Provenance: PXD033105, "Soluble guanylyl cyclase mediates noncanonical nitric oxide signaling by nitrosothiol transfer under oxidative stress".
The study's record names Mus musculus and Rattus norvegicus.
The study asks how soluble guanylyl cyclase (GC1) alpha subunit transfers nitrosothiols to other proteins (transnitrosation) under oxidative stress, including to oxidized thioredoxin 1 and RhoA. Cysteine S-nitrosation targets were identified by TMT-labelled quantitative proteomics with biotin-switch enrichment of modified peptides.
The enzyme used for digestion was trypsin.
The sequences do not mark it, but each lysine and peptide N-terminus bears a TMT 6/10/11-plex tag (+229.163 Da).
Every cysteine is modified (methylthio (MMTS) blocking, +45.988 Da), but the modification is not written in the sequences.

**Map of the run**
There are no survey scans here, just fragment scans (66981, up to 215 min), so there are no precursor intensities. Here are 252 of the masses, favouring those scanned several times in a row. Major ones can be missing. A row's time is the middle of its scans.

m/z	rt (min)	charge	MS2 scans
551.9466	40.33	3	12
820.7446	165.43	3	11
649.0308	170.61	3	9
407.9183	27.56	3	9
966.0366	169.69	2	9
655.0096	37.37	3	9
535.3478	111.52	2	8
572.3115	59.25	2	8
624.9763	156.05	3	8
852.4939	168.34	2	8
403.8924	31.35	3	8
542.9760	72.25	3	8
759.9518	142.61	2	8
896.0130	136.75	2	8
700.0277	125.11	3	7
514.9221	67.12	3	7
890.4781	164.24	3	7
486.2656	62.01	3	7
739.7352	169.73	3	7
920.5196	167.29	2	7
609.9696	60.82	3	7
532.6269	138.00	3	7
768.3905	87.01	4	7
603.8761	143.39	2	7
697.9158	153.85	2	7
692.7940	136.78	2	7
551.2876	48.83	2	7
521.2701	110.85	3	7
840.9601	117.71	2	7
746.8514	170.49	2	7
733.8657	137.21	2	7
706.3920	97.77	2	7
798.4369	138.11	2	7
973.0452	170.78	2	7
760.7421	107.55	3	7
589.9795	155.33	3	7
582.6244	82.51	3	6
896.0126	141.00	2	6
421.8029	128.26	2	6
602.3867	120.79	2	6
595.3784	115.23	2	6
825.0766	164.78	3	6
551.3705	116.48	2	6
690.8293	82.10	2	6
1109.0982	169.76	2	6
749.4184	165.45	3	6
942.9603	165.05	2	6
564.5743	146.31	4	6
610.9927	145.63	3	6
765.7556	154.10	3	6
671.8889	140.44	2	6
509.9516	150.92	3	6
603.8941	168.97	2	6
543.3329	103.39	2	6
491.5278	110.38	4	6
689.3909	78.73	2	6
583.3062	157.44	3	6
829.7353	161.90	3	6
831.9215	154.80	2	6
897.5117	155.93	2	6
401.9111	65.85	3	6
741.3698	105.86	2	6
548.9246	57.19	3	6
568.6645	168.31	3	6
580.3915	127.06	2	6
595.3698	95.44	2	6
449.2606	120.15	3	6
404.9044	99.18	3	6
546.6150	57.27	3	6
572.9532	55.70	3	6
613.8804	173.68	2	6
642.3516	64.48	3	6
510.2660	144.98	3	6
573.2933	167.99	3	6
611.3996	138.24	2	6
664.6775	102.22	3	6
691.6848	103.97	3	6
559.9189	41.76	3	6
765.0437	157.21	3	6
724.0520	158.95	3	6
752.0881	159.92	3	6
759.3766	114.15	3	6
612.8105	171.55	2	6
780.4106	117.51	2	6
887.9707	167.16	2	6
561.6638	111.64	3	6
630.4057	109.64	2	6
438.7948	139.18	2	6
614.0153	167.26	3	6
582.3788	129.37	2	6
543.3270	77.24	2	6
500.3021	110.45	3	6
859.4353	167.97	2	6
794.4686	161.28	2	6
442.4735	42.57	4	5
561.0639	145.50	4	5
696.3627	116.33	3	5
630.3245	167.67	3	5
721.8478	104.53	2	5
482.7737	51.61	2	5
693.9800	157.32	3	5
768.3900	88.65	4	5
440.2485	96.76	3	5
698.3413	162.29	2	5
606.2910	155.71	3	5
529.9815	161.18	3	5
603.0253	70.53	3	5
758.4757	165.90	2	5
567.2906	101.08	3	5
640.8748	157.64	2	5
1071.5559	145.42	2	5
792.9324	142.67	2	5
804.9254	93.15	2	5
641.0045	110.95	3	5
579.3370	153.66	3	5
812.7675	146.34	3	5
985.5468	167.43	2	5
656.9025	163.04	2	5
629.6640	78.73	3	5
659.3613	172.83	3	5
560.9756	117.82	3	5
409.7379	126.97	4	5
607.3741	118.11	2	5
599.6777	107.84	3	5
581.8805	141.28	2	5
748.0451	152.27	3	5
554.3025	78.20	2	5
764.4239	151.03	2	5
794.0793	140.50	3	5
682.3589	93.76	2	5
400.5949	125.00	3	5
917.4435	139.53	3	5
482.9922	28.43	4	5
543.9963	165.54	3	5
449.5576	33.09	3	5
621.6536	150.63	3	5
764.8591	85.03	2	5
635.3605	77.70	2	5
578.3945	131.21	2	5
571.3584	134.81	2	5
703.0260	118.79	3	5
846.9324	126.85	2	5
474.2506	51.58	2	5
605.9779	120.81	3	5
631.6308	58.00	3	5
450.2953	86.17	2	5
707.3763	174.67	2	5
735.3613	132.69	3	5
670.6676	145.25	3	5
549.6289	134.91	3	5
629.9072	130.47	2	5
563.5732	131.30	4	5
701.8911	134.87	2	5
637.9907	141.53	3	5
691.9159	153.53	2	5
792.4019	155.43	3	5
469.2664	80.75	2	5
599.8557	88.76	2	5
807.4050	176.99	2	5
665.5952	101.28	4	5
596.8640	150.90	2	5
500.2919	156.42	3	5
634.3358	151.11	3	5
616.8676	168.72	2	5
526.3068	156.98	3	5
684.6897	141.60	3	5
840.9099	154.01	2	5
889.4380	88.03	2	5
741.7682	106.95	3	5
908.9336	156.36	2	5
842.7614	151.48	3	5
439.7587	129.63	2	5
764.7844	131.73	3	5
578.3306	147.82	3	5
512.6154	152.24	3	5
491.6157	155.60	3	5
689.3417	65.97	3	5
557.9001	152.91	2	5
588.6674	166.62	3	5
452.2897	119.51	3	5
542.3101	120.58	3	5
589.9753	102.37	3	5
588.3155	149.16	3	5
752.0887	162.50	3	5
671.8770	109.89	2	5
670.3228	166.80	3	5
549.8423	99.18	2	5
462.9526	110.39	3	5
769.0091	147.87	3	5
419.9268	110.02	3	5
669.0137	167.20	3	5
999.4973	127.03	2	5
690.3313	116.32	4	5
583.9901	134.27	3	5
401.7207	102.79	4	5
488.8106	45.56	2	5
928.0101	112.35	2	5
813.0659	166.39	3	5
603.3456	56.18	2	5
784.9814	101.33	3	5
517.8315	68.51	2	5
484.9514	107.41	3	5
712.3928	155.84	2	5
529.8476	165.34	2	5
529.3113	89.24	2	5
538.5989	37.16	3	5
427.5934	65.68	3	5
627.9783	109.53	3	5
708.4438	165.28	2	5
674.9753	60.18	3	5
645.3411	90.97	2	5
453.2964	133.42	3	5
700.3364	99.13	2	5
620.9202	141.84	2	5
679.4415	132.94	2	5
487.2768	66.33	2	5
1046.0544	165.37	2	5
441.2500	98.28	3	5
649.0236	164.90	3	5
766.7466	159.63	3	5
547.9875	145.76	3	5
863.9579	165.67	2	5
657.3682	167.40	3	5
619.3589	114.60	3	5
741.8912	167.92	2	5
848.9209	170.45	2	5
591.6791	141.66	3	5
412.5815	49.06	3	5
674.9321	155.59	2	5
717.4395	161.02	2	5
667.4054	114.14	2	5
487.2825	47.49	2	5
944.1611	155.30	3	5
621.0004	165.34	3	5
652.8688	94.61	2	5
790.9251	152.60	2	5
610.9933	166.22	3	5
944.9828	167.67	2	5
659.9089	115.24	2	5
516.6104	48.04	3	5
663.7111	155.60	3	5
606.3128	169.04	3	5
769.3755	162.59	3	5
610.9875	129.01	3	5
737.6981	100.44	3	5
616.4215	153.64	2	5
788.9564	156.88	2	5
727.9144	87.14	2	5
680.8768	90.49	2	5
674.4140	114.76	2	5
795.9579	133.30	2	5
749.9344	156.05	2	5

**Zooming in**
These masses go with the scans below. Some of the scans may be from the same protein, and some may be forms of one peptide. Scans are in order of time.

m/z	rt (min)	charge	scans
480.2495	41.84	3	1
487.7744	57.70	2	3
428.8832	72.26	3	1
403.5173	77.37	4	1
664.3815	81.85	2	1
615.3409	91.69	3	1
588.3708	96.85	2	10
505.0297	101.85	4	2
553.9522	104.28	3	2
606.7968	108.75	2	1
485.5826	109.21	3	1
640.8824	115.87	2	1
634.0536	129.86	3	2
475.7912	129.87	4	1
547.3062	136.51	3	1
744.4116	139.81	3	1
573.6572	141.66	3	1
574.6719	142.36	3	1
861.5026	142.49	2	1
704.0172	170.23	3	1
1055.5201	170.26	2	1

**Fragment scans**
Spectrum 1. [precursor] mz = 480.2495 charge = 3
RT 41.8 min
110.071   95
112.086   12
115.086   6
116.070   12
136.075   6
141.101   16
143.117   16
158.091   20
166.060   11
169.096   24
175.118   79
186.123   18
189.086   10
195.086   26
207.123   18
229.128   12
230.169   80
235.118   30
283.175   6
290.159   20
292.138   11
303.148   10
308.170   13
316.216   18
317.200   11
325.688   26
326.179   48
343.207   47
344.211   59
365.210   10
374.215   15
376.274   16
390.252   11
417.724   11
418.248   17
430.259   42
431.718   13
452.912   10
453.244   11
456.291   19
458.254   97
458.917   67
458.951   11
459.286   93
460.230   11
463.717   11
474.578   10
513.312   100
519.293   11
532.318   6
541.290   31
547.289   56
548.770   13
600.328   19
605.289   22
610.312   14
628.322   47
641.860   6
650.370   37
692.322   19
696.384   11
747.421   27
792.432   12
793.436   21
Interpreted peaks: y1 +R at 175.118, y3 +PA at 343.207, y4 +I at 456.291, y5 +G at 513.312, y6 +H at 650.370, y6²⁺ at 325.688, y7 +P at 747.421, y7²⁺ at 374.215, b1 +N at 344.211, b2 +N at 458.254, b3 +M(ox) at 605.289, b4 +S at 692.322, b6²⁺ +PH at 463.717, b8²⁺ +GI at 548.770, y1-NH3 at 158.091, y2-NH3 at 229.128, y3-NH3 at 326.179, b3-CH4SO at 541.290, b4-CH4SO at 628.322, a1 at 316.216, a2 at 430.259, precursor-CH4SO³⁺ at 458.917, precursor-NH3³⁺ at 474.578, PA-CO internal at 141.101, PA internal at 169.096, HG internal at 195.086, PH-CO internal at 207.123, PH internal at 235.118, PHG internal at 292.138, HGI internal at 308.170, H immonium at 110.071, R-NH3 immonium at 112.086, cleaved tag at 230.169
Suggested sequence: NNM(ox)SPHGIPAR - 99%

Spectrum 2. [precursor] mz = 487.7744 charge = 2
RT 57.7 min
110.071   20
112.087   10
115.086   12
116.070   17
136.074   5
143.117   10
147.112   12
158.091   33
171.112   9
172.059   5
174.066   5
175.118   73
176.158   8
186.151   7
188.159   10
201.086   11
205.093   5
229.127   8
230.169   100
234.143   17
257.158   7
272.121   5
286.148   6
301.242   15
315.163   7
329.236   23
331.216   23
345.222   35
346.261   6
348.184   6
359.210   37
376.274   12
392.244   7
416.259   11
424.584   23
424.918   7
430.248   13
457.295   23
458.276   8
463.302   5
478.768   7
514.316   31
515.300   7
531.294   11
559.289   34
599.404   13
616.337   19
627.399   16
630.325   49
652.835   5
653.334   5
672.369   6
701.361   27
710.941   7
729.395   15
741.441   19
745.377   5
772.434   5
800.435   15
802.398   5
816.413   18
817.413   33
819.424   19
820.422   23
Interpreted peaks: y1 +R at 175.118, y4 +LGA at 416.259, y6 +AE at 616.337, b1 +E at 359.210, b2 +A at 430.248, b3 +E at 559.289, b4 +L at 672.369, b5 +G at 729.395, b6 +A at 800.435, y1-NH3 at 158.091, y2-NH3 at 229.127, y3-NH3 at 286.148, a1 at 331.216, a3 at 531.294, a6 at 772.434, precursor-H2O²⁺ at 478.768, R-NH3 immonium at 112.087, cleaved tag at 230.169
Suggested sequence: EAELGAR - 70%

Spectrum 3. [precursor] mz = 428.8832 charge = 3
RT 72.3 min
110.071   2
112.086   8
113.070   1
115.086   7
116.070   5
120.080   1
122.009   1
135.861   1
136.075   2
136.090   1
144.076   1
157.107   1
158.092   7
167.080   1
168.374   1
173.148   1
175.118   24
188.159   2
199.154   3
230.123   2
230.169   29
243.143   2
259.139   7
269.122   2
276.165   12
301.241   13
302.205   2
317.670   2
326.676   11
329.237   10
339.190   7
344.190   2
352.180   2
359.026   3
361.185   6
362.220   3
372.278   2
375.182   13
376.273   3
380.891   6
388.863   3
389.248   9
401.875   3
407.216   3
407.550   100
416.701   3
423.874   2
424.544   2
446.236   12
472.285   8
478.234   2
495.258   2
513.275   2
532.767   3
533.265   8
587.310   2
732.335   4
Interpreted peaks: y1 +R at 175.118, y2 +T at 276.165, y3 +I at 389.248, b1 +V at 329.237, b2 +C at 478.234, b3²⁺ +R at 317.670, b4²⁺ +D at 375.182, y1-H2O at 157.107, y1-NH3 at 158.092, y2-NH3 at 259.139, y4-CH4SO at 472.285, y5-CH4SO at 587.310, b4-NH3 at 732.335, a1 at 301.241, precursor-CH4SO³⁺ at 407.550, R-NH3 immonium at 112.086, cleaved tag at 230.169
Suggested sequence: VCRDM(ox)ITR - 99%

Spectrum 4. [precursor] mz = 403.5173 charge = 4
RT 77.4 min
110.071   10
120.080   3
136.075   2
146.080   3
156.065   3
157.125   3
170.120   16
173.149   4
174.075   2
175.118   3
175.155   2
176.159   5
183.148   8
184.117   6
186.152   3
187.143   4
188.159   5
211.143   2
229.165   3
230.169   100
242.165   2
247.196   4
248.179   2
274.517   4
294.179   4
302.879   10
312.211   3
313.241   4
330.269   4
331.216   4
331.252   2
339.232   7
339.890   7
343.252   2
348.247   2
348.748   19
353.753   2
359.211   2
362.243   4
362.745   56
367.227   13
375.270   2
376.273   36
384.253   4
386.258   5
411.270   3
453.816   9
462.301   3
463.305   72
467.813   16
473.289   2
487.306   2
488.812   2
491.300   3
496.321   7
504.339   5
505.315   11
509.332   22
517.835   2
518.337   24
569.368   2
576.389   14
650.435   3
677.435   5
Interpreted peaks: y1 +K at 376.273, y2 +S at 463.305, y3 +I at 576.389, y4 +T at 677.435, b1 +H at 367.227, b1²⁺ at 184.117, b2²⁺ +K at 362.745, b2³⁺ at 242.165, b3²⁺ +P at 411.270, b3³⁺ at 274.517, b4²⁺ +I at 467.813, b4³⁺ at 312.211, b5²⁺ +T at 518.337, b5-H2O²⁺ at 509.332, a1 at 339.232, PI-CO internal at 183.148, PI internal at 211.143, H immonium at 110.071, cleaved tag at 230.169
Suggested sequence: HKPITISK - 99%

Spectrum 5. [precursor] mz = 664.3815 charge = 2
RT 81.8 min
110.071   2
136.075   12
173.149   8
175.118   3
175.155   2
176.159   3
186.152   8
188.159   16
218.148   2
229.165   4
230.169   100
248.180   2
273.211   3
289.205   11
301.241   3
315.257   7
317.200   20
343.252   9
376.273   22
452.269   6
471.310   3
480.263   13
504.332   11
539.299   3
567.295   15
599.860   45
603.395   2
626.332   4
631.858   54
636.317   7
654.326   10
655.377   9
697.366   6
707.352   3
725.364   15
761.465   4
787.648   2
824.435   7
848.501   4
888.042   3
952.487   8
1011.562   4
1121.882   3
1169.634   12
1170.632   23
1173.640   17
Interpreted peaks: y1 +K at 376.273, y2 +Q at 504.332, y3 +V at 603.395, y5 +SA at 761.465, y6 +S at 848.501, y7 +Y at 1011.562, b1 +S at 317.200, b2 +Y at 480.263, b3 +S at 567.295, b4 +S at 654.326, b5 +A at 725.364, b6 +V at 824.435, b7 +Q at 952.487, b4-H2O at 636.317, b5-H2O at 707.352, a1 at 289.205, a2 at 452.269, a3 at 539.299, a4 at 626.332, a5 at 697.366, precursor-H2O²⁺ at 655.377, Y immonium at 136.075, cleaved tag at 230.169
Suggested sequence: SYSSAVQK - 99%

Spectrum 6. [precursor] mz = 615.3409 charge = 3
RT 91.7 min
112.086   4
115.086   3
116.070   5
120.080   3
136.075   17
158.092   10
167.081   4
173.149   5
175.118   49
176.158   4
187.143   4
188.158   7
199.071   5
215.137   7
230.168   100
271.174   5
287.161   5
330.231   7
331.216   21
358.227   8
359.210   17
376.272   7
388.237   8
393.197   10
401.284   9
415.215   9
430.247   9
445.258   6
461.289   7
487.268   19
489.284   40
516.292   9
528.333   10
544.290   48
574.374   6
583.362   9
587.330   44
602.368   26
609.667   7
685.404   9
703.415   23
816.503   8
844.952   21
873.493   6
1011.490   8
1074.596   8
Interpreted peaks: y1 +R at 175.118, y3 +NR at 445.258, y4 +A at 516.292, y7²⁺ +PSE at 415.215, b1 +T at 331.216, b2 +G at 388.237, b3 +T at 489.284, b4 +I at 602.368, b5 +T at 703.415, b6 +L at 816.503, y1-NH3 at 158.092, y9-NH3 at 1011.490, b5-H2O at 685.404, a3 at 461.289, a4 at 574.374, precursor-NH3³⁺ at 609.667, R-NH3 immonium at 112.086, cleaved tag at 230.168
Suggested sequence: TGTITLQAPSEANRR - 99%

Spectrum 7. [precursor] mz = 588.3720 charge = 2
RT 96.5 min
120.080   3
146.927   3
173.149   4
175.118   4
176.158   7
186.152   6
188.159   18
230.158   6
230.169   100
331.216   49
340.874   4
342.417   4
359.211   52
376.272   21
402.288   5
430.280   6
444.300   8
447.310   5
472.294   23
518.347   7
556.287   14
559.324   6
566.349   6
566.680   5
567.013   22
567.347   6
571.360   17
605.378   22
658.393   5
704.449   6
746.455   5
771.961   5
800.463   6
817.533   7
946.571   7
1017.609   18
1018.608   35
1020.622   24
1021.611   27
Interpreted peaks: y1 +K at 376.272, y2 +A at 447.310, y3 +A at 518.347, y4 +S at 605.378, y5 +V at 704.449, y6 +L at 817.533, b1 +E at 359.211, b2 +L at 472.294, b3 +V at 571.360, b4 +S at 658.393, b6 +AA at 800.463, y2-NH3 at 430.280, a1 at 331.216, a2 at 444.300, cleaved tag at 230.169
Suggested sequence: ELVSAAK - 99%

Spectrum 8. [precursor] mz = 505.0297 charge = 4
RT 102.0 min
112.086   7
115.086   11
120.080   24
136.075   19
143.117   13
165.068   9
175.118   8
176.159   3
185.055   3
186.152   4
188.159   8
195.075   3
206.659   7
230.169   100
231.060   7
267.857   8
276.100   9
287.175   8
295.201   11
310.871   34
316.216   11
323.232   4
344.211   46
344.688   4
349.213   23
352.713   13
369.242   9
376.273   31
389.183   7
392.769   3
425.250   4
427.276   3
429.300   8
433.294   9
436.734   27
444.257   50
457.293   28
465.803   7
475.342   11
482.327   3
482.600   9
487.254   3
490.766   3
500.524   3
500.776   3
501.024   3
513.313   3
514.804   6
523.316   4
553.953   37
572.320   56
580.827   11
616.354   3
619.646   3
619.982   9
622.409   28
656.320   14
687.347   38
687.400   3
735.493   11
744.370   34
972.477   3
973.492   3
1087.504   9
Interpreted peaks: y1 +K at 376.273, y3²⁺ +LR at 323.232, y4³⁺ +R at 267.857, y5²⁺ +E at 465.803, y5³⁺ at 310.871, y6²⁺ +D at 523.316, y6³⁺ at 349.213, y7²⁺ +D at 580.827, y8³⁺ +I at 425.250, y9³⁺ +G at 444.257, y10³⁺ +D at 482.600, b1 +N at 344.211, b2 +L at 457.293, b3 +D at 572.320, b4 +D at 687.347, b5 +G at 744.370, b7 +ID at 972.477, b8 +D at 1087.504, y4-NH3²⁺ at 392.769, y6-NH3²⁺ at 514.804, a1 at 316.216, a2 at 429.300, precursor-H2O⁴⁺ at 500.524, precursor-NH3⁴⁺ at 500.776, DD internal at 231.060, R-NH3 immonium at 112.086, cleaved tag at 230.169, precursor-NH3⁴⁺ iso1 at 501.024
Suggested sequence: NLDDGIDDERLRK - 99%

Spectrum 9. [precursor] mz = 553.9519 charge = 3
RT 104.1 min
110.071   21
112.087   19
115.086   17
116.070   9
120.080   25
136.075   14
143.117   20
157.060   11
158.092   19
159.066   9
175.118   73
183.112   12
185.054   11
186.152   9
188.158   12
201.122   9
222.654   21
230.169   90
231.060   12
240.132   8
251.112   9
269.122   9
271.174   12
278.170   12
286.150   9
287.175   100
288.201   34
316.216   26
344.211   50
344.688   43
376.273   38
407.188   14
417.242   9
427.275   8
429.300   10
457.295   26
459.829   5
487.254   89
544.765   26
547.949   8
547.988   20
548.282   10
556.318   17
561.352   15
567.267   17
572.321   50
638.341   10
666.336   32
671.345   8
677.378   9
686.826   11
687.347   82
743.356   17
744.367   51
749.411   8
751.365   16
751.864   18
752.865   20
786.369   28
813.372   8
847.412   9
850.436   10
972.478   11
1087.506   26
Compared with scan 8, this peptide measures about 357.26 Da lighter. Shared peaks include scan 8's b1, b2, b3, b4, b5, b7 and b8. Moved by the same mass, divided by the ion's charge: scan 8's y5²⁺ to 287.175 (y4²⁺ here), y6²⁺ to 344.688 (y5²⁺ here).
Interpreted peaks: y1 +R at 175.118, y2 +L at 288.201, y3²⁺ +R at 222.654, y4²⁺ +E at 287.175, y5²⁺ +D at 344.688, y8²⁺ +GID at 487.254, y9²⁺ +D at 544.765, b1 +N at 344.211, b2 +L at 457.295, b3 +D at 572.321, b4 +D at 687.347, b5 +G at 744.367, b7 +ID at 972.478, b8 +D at 1087.506, b10²⁺ +ER at 686.826, y1-NH3 at 158.092, y2-NH3 at 271.174, y3-NH3 at 427.275, y4-NH3 at 556.318, y4-H2O²⁺ at 278.170, y5-NH3 at 671.345, y6-NH3 at 786.369, a1 at 316.216, a2 at 429.300, precursor-H2O³⁺ at 547.949, precursor-NH3³⁺ at 548.282, DD internal at 231.060, ER internal at 286.150, R-NH3 immonium at 112.087, cleaved tag at 230.169
Suggested sequence: NLDDGIDDERLR - 99%

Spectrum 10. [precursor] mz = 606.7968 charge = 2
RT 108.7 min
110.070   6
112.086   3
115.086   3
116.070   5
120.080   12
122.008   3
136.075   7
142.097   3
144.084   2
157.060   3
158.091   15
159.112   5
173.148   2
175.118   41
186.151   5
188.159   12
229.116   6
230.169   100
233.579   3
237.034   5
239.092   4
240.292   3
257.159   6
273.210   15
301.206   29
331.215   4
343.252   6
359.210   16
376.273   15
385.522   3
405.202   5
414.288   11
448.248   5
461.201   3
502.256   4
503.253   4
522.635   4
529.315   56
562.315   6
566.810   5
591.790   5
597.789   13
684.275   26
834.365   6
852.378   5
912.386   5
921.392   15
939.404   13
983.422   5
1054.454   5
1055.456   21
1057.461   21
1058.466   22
Interpreted peaks: y1 +R at 175.118, y4 +SSV at 448.248, y6 +CS at 684.275, y8 +LD at 912.386, b1 +A at 301.206, b2 +L at 414.288, b3 +D at 529.315, b6 +CSS at 852.378, b7 +S at 939.404, y1-NH3 at 158.091, y2-NH3 at 257.159, b6-H2O at 834.365, b7-H2O at 921.392, a1 at 273.210, precursor-H2O²⁺ at 597.789, LD internal at 229.116, CS internal at 237.034, R-NH3 immonium at 112.086, cleaved tag at 230.169
Suggested sequence: ALDCSSSVR - 99%

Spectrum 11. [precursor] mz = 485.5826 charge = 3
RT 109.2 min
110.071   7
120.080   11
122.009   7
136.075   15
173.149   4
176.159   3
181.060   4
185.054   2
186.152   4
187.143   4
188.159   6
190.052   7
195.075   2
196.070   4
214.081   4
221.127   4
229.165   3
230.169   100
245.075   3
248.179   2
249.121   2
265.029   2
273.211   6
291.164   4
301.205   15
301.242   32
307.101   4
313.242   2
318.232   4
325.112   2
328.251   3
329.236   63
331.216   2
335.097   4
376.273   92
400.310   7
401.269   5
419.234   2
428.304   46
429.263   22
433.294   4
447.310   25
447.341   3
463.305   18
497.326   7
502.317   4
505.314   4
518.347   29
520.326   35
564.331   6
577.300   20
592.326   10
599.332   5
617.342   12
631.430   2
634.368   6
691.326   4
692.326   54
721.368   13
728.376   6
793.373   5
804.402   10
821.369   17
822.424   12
Interpreted peaks: y1 +K at 376.273, y2 +S at 463.305, y3 +G at 520.326, y4 +N at 634.368, b1 +V at 329.236, b2 +V at 428.304, b3 +C at 577.300, b4 +D at 692.326, b5 +E at 821.369, y3-H2O at 502.317, y4-NH3 at 617.342, a1 at 301.242, a2 at 400.310, a5 at 793.373, DE internal at 245.075, CD internal at 265.029, cleaved tag at 230.169
Suggested sequence: VVCDENGSK - 99%
Likely co-fragmented peptide: AQYETIAAK, charge 3, m/z 484.95; its peaks: b2 at 429.263, y2 at 447.310, y3 at 518.347, b3 at 592.326, y4 at 631.430, b4 at 721.368

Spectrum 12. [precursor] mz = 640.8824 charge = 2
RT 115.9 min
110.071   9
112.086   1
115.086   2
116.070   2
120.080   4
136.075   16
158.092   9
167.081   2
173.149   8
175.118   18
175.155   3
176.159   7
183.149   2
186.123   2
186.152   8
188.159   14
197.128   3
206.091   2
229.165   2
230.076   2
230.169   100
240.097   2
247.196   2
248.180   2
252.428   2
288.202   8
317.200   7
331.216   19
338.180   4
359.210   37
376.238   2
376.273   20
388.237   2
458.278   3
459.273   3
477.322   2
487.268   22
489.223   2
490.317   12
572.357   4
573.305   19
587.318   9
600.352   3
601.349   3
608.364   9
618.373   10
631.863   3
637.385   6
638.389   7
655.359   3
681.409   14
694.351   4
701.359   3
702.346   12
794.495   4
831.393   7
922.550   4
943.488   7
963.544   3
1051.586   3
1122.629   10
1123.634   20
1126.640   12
Interpreted peaks: y1 +K at 376.273, y2 +T at 477.322, y4 +GF at 681.409, y5 +I at 794.495, y6 +Q at 922.550, b1 +E at 359.210, b2 +Q at 487.268, b3 +I at 600.352, a1 at 331.216, a2 at 459.273, a3 at 572.357, F immonium at 120.080, cleaved tag at 230.169
Suggested sequence: EQIGFTK - 95%

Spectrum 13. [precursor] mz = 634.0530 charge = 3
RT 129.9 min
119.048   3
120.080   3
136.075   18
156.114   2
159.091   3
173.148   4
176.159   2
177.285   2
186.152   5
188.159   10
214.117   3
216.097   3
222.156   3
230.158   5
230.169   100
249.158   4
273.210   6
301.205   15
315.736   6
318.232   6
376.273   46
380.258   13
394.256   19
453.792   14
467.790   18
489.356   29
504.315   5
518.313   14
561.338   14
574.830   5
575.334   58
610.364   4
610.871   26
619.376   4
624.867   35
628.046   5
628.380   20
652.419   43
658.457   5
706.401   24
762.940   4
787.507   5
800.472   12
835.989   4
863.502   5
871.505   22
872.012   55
Interpreted peaks: y1 +K at 376.273, y2 +I at 489.356, y3 +Y at 652.419, y9²⁺ at 800.472, b1 +A at 301.205, b2 +K at 658.457, b3 +E at 787.507, b3²⁺ at 394.256, b4²⁺ +F at 467.790, b5²⁺ +T at 518.313, b6²⁺ +N at 575.334, b7²⁺ +V at 624.867, b8²⁺ +Y at 706.401, b9²⁺ +I at 762.940, a1 at 273.210, precursor-H2O³⁺ at 628.046, precursor-NH3³⁺ at 628.380, NV internal at 214.117, TN internal at 216.097, F immonium at 120.080, Y immonium at 136.075, cleaved tag at 230.169
Suggested sequence: AKEFTNVYIK - 99%

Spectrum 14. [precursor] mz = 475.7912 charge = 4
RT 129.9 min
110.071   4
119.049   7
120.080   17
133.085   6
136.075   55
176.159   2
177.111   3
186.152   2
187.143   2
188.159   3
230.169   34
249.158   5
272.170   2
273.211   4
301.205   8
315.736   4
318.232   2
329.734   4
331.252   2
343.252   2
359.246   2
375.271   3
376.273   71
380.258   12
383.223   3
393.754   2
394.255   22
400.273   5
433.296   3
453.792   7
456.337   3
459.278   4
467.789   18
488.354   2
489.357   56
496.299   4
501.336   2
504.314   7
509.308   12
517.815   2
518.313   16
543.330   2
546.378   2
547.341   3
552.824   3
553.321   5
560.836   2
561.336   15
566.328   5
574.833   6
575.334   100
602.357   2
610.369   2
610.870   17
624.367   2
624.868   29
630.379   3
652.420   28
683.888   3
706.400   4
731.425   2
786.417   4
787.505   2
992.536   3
The same neutral mass as scan 13, in a different charge state and at about the same time. The peaks in common include that scan's b4²⁺, b5²⁺, b6²⁺, b7²⁺, b8²⁺, y1, y2 and y3.
Interpreted peaks: y1 +K at 376.273, y2 +I at 489.357, y3 +Y at 652.420, b1 +A at 301.205, b2²⁺ +K at 329.734, b3 +E at 787.505, b3²⁺ at 394.255, b4²⁺ +F at 467.789, b5²⁺ +T at 518.313, b6²⁺ +N at 575.334, b7²⁺ +V at 624.868, b8²⁺ +Y at 706.400, y1-NH3 at 359.246, b4-NH3²⁺ at 459.278, b5-H2O²⁺ at 509.308, b6-H2O²⁺ at 566.328, a1 at 273.211, F immonium at 120.080, Y immonium at 136.075, cleaved tag at 230.169
Suggested sequence: AKEFTNVYIK - 99%

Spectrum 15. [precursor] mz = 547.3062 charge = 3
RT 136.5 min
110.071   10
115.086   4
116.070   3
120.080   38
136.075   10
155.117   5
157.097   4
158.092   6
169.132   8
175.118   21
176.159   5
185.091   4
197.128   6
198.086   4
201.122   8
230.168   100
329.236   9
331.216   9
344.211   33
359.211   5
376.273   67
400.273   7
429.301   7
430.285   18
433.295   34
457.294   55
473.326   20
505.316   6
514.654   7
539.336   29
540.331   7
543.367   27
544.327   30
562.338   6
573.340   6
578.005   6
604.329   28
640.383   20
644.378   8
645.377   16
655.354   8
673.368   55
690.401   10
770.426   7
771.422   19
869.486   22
Interpreted peaks: y1 +K at 376.273, y2 +Y at 539.336, y3 +T at 640.383, y4 +M at 771.422, b1 +N at 344.211, b2 +L at 457.294, b3 +S at 544.327, b4 +E at 673.368, b5 +P at 770.426, b6 +V at 869.486, b4-H2O at 655.354, a2 at 429.301, a4 at 645.377, PV-CO internal at 169.132, PV internal at 197.128, LS internal at 201.122, Y immonium at 136.075, cleaved tag at 230.168
Suggested sequence: NLSEPVMTYK - 99%

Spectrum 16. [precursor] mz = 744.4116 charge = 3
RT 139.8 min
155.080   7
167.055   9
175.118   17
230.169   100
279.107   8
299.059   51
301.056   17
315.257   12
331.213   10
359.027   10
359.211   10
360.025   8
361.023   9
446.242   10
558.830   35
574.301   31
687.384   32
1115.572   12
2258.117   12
Interpreted peaks: y1 +R at 175.118, y3²⁺ +KE at 331.213, y7²⁺ at 558.830, b1 +E at 359.211, b2 +S at 446.242, b3 +Q at 574.301, b4 +L at 687.384, b8 at 1115.572, cleaved tag at 230.169
Suggested sequence: ESQLLEADLQVDKER - 99%

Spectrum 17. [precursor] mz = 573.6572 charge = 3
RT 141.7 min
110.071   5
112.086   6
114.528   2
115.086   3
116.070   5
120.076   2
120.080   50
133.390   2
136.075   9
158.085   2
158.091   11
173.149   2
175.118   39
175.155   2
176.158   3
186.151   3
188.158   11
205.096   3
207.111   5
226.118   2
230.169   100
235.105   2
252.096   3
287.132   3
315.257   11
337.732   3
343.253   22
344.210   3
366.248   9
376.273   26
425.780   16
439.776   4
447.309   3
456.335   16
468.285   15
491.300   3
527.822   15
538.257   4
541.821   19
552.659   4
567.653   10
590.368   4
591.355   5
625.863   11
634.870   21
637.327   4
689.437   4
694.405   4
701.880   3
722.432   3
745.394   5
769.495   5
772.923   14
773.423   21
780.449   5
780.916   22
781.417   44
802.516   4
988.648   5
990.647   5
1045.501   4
Interpreted peaks: y1 +R at 175.118, y3²⁺ +FE at 226.118, y4 +S at 538.257, y5 +V at 637.327, y9 at 1045.501, y10²⁺ +K at 701.880, b2²⁺ +SK at 337.732, b4²⁺ +GF at 439.776, b5²⁺ +G at 468.285, b6²⁺ +F at 541.821, b7²⁺ +V at 591.355, b8²⁺ +S at 634.870, b10²⁺ +FE at 772.923, y1-NH3 at 158.091, y2-NH3 at 287.132, b8-H2O²⁺ at 625.863, precursor-H2O³⁺ at 567.653, R-NH3 immonium at 112.086, F immonium at 120.080, cleaved tag at 230.169, b10²⁺ iso1 at 773.423
Suggested sequence: SKGFGFVSFER - 99%

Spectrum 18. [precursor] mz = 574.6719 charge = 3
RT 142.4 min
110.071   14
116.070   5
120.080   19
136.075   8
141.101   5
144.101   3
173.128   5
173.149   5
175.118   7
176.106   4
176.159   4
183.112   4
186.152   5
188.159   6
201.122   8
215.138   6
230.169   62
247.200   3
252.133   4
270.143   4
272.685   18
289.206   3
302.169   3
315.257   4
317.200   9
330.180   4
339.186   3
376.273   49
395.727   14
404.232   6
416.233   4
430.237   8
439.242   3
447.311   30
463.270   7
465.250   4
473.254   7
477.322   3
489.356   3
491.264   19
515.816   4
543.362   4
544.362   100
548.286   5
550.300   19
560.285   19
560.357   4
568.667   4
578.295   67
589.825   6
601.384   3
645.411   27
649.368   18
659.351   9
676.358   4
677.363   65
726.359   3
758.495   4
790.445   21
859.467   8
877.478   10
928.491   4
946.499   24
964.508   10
Interpreted peaks: y1 +K at 376.273, y2 +A at 447.311, y3 +P at 544.362, y3²⁺ at 272.685, y4 +T at 645.411, y5 +L at 758.495, b1 +S at 317.200, b2 +S at 404.232, b3 +S at 491.264, b4 +S at 578.295, b5 +V at 677.363, b6 +L at 790.445, b7 +S at 877.478, b8 +S at 964.508, b3-H2O at 473.254, b4-H2O at 560.285, b5-H2O at 659.351, b7-H2O at 859.467, b8-H2O at 946.499, a1 at 289.206, a3 at 463.270, a4 at 550.300, a5 at 649.368, precursor-H2O³⁺ at 568.667, LS-CO internal at 173.128, LS-H2O internal at 183.112, LS internal at 201.122, LT internal at 215.138, TPA-H2O internal at 252.133, TPA internal at 270.143, SLT internal at 302.169, cleaved tag at 230.169
Suggested sequence: SSSSVLSSLTPAK - 99%

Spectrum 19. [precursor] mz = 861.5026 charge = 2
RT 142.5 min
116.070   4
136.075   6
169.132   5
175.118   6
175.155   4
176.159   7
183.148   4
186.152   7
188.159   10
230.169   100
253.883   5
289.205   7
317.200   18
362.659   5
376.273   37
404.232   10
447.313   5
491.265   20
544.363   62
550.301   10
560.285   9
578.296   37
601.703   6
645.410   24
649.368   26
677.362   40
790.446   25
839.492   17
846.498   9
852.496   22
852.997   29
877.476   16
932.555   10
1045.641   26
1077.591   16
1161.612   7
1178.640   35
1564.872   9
Same neutral mass as scan 18, in a different charge state and at about the same time. Shared peaks include that scan's b4, b5, b6, b7, y1, y2, y3 and y4.
Interpreted peaks: y1 +K at 376.273, y2 +A at 447.313, y3 +P at 544.363, y4 +T at 645.410, y7 +SSL at 932.555, y8 +L at 1045.641, b1 +S at 317.200, b2 +S at 404.232, b3 +S at 491.265, b4 +S at 578.296, b5 +V at 677.362, b6 +L at 790.446, b7 +S at 877.476, b9 +SL at 1077.591, b10 +T at 1178.640, b4-H2O at 560.285, a1 at 289.205, a4 at 550.301, a5 at 649.368, precursor-H2O²⁺ at 852.496, cleaved tag at 230.169, precursor-H2O²⁺ iso1 at 852.997
Suggested sequence: SSSSVLSSLTPAK - 99%

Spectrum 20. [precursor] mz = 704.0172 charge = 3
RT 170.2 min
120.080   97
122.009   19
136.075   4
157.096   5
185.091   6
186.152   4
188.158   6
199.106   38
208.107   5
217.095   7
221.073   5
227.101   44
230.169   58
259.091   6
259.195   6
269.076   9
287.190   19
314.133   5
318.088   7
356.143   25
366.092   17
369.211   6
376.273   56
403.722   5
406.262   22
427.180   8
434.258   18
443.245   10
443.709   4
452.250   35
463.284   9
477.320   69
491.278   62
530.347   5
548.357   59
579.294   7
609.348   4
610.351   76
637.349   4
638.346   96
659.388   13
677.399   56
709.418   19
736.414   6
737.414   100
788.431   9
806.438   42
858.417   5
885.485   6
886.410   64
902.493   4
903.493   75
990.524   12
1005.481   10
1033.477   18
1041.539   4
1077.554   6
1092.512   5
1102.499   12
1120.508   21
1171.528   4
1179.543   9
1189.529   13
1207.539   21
Interpreted peaks: y1 +K at 376.273, y2 +T at 477.320, y3 +A at 548.357, y4 +E at 677.399, y5 +E at 806.438, y5²⁺ at 403.722, y6 +P at 903.493, y6²⁺ at 452.250, y7 +S at 990.524, y8 +S at 1077.554, b1 +G at 287.190, b2 +F at 434.258, b3 +G at 491.278, b4 +F at 638.346, b5 +V at 737.414, b6 +C at 886.410, b7 +F at 1033.477, b8 +S at 1120.508, b9 +S at 1207.539, y3-H2O at 530.347, y4-H2O at 659.388, y5-H2O at 788.431, y6-H2O at 885.485, y6-H2O²⁺ at 443.245, b8-H2O at 1102.499, b9-H2O at 1189.529, a1 at 259.195, a2 at 406.262, a3 at 463.284, a4 at 610.351, a5 at 709.418, a6 at 858.417, a7 at 1005.481, a8 at 1092.512, a9 at 1179.543, SP-CO internal at 157.096, SP internal at 185.091, PE-CO internal at 199.106, PE internal at 227.101, EE internal at 259.091, SPE internal at 314.133, PEE internal at 356.143, PEEA internal at 427.180, F immonium at 120.080, cleaved tag at 230.169
Suggested sequence: GFGFVCFSSPEEATK - 99%

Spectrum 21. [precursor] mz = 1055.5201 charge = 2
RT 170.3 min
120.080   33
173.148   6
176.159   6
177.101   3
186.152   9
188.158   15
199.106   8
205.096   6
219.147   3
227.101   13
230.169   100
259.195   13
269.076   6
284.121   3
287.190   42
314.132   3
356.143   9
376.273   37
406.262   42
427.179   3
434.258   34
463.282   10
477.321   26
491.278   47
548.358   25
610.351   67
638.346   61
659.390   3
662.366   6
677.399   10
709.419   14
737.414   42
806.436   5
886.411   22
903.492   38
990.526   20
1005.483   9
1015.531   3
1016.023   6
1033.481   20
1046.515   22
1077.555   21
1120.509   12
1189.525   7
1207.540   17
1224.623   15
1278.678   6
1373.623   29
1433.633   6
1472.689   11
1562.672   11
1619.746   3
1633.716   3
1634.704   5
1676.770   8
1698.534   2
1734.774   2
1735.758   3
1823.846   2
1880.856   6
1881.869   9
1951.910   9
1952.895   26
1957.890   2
Same neutral mass as scan 20, in a different charge state and at about the same time. Recurring here: that scan's y1, y2, y3, y4, y5, y6, y7 and y8.
Interpreted peaks: y1 +K at 376.273, y2 +T at 477.321, y3 +A at 548.358, y4 +E at 677.399, y5 +E at 806.436, y6 +P at 903.492, y7 +S at 990.526, y8 +S at 1077.555, y9 +F at 1224.623, y10 +C at 1373.623, y11 +V at 1472.689, y12 +F at 1619.746, y13 +G at 1676.770, y14 +F at 1823.846, b1 +G at 287.190, b2 +F at 434.258, b3 +G at 491.278, b4 +F at 638.346, b5 +V at 737.414, b6 +C at 886.411, b7 +F at 1033.481, b8 +S at 1120.509, b9 +S at 1207.540, b11 +PE at 1433.633, b12 +E at 1562.672, b13 +A at 1633.716, b14 +T at 1734.774, y4-H2O at 659.390, b9-H2O at 1189.525, a1 at 259.195, a2 at 406.262, a3 at 463.282, a4 at 610.351, a5 at 709.419, a7 at 1005.483, precursor-H2O²⁺ at 1046.515, FG-CO internal at 177.101, PE-CO internal at 199.106, FG internal at 205.096, PE internal at 227.101, SPE internal at 314.132, PEE internal at 356.143, PEEA internal at 427.179, F immonium at 120.080, cleaved tag at 230.169
Suggested sequence: GFGFVCFSSPEEATK - 99%

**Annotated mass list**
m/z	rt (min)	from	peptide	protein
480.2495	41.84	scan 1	NNM(ox)SPHGIPAR	Mta1
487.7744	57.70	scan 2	EAELGAR (uncertain)	Pabpc1 (or a close relative), if the peptide is right
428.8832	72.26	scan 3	VCRDM(ox)ITR	Pabpc1
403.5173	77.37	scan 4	HKPITISK	Ophn1
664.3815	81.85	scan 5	SYSSAVQK	Ophn1 (or a close relative)
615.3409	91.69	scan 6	TGTITLQAPSEANRR	Ophn1
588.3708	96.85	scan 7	ELVSAAK	Ophn1
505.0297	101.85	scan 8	NLDDGIDDERLRK	Pabpc1
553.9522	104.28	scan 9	NLDDGIDDERLR	Pabpc1
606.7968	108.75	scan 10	ALDCSSSVR	Mta1 (or a close relative)
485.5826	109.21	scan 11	VVCDENGSK	Pabpc1
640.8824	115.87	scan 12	EQIGFTK	Ophn1
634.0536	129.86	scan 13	AKEFTNVYIK	Pabpc1
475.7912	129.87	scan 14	AKEFTNVYIK	Pabpc1
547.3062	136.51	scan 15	NLSEPVMTYK	Ophn1
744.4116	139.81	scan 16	ESQLLEADLQVDKER	Ophn1
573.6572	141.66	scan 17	SKGFGFVSFER	Pabpc1
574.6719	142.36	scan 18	SSSSVLSSLTPAK	Mta1
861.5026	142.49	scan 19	SSSSVLSSLTPAK	Mta1
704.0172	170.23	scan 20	GFGFVCFSSPEEATK	Pabpc1 (or a close relative)
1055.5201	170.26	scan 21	GFGFVCFSSPEEATK	Pabpc1 (or a close relative)

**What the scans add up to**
- Scans 1, 10, 18 and 19: 3 peptides of Metastasis-associated protein MTA1 (Mta1, Q62599, Rattus norvegicus). These scans cover residues 226-234, 446-456 and 555-567 of its 703 residues. 1 of the peptides could also come from a close relative.
- Scans 3, 8, 9, 11, 13, 14, 17, 20 and 21: 7 peptides of Polyadenylate-binding protein 1 (Pabpc1, Q9EPH8, Rattus norvegicus). These scans cover residues 42-49, 130-138, 187-196, 230-240, 300-312 and 334-348 of its 636 residues. 1 of the peptides could also come from a close relative. Scan 2 may belong here too.
- Scans 4, 5, 6, 7, 12, 15 and 16: 7 peptides of Oligophrenin-1 (Ophn1, P0CAX5, Rattus norvegicus). These scans cover residues 52-59, 122-128, 157-171, 343-357, 455-464, 468-474 and 586-593 of its 802 residues. 1 of the peptides could also come from a close relative.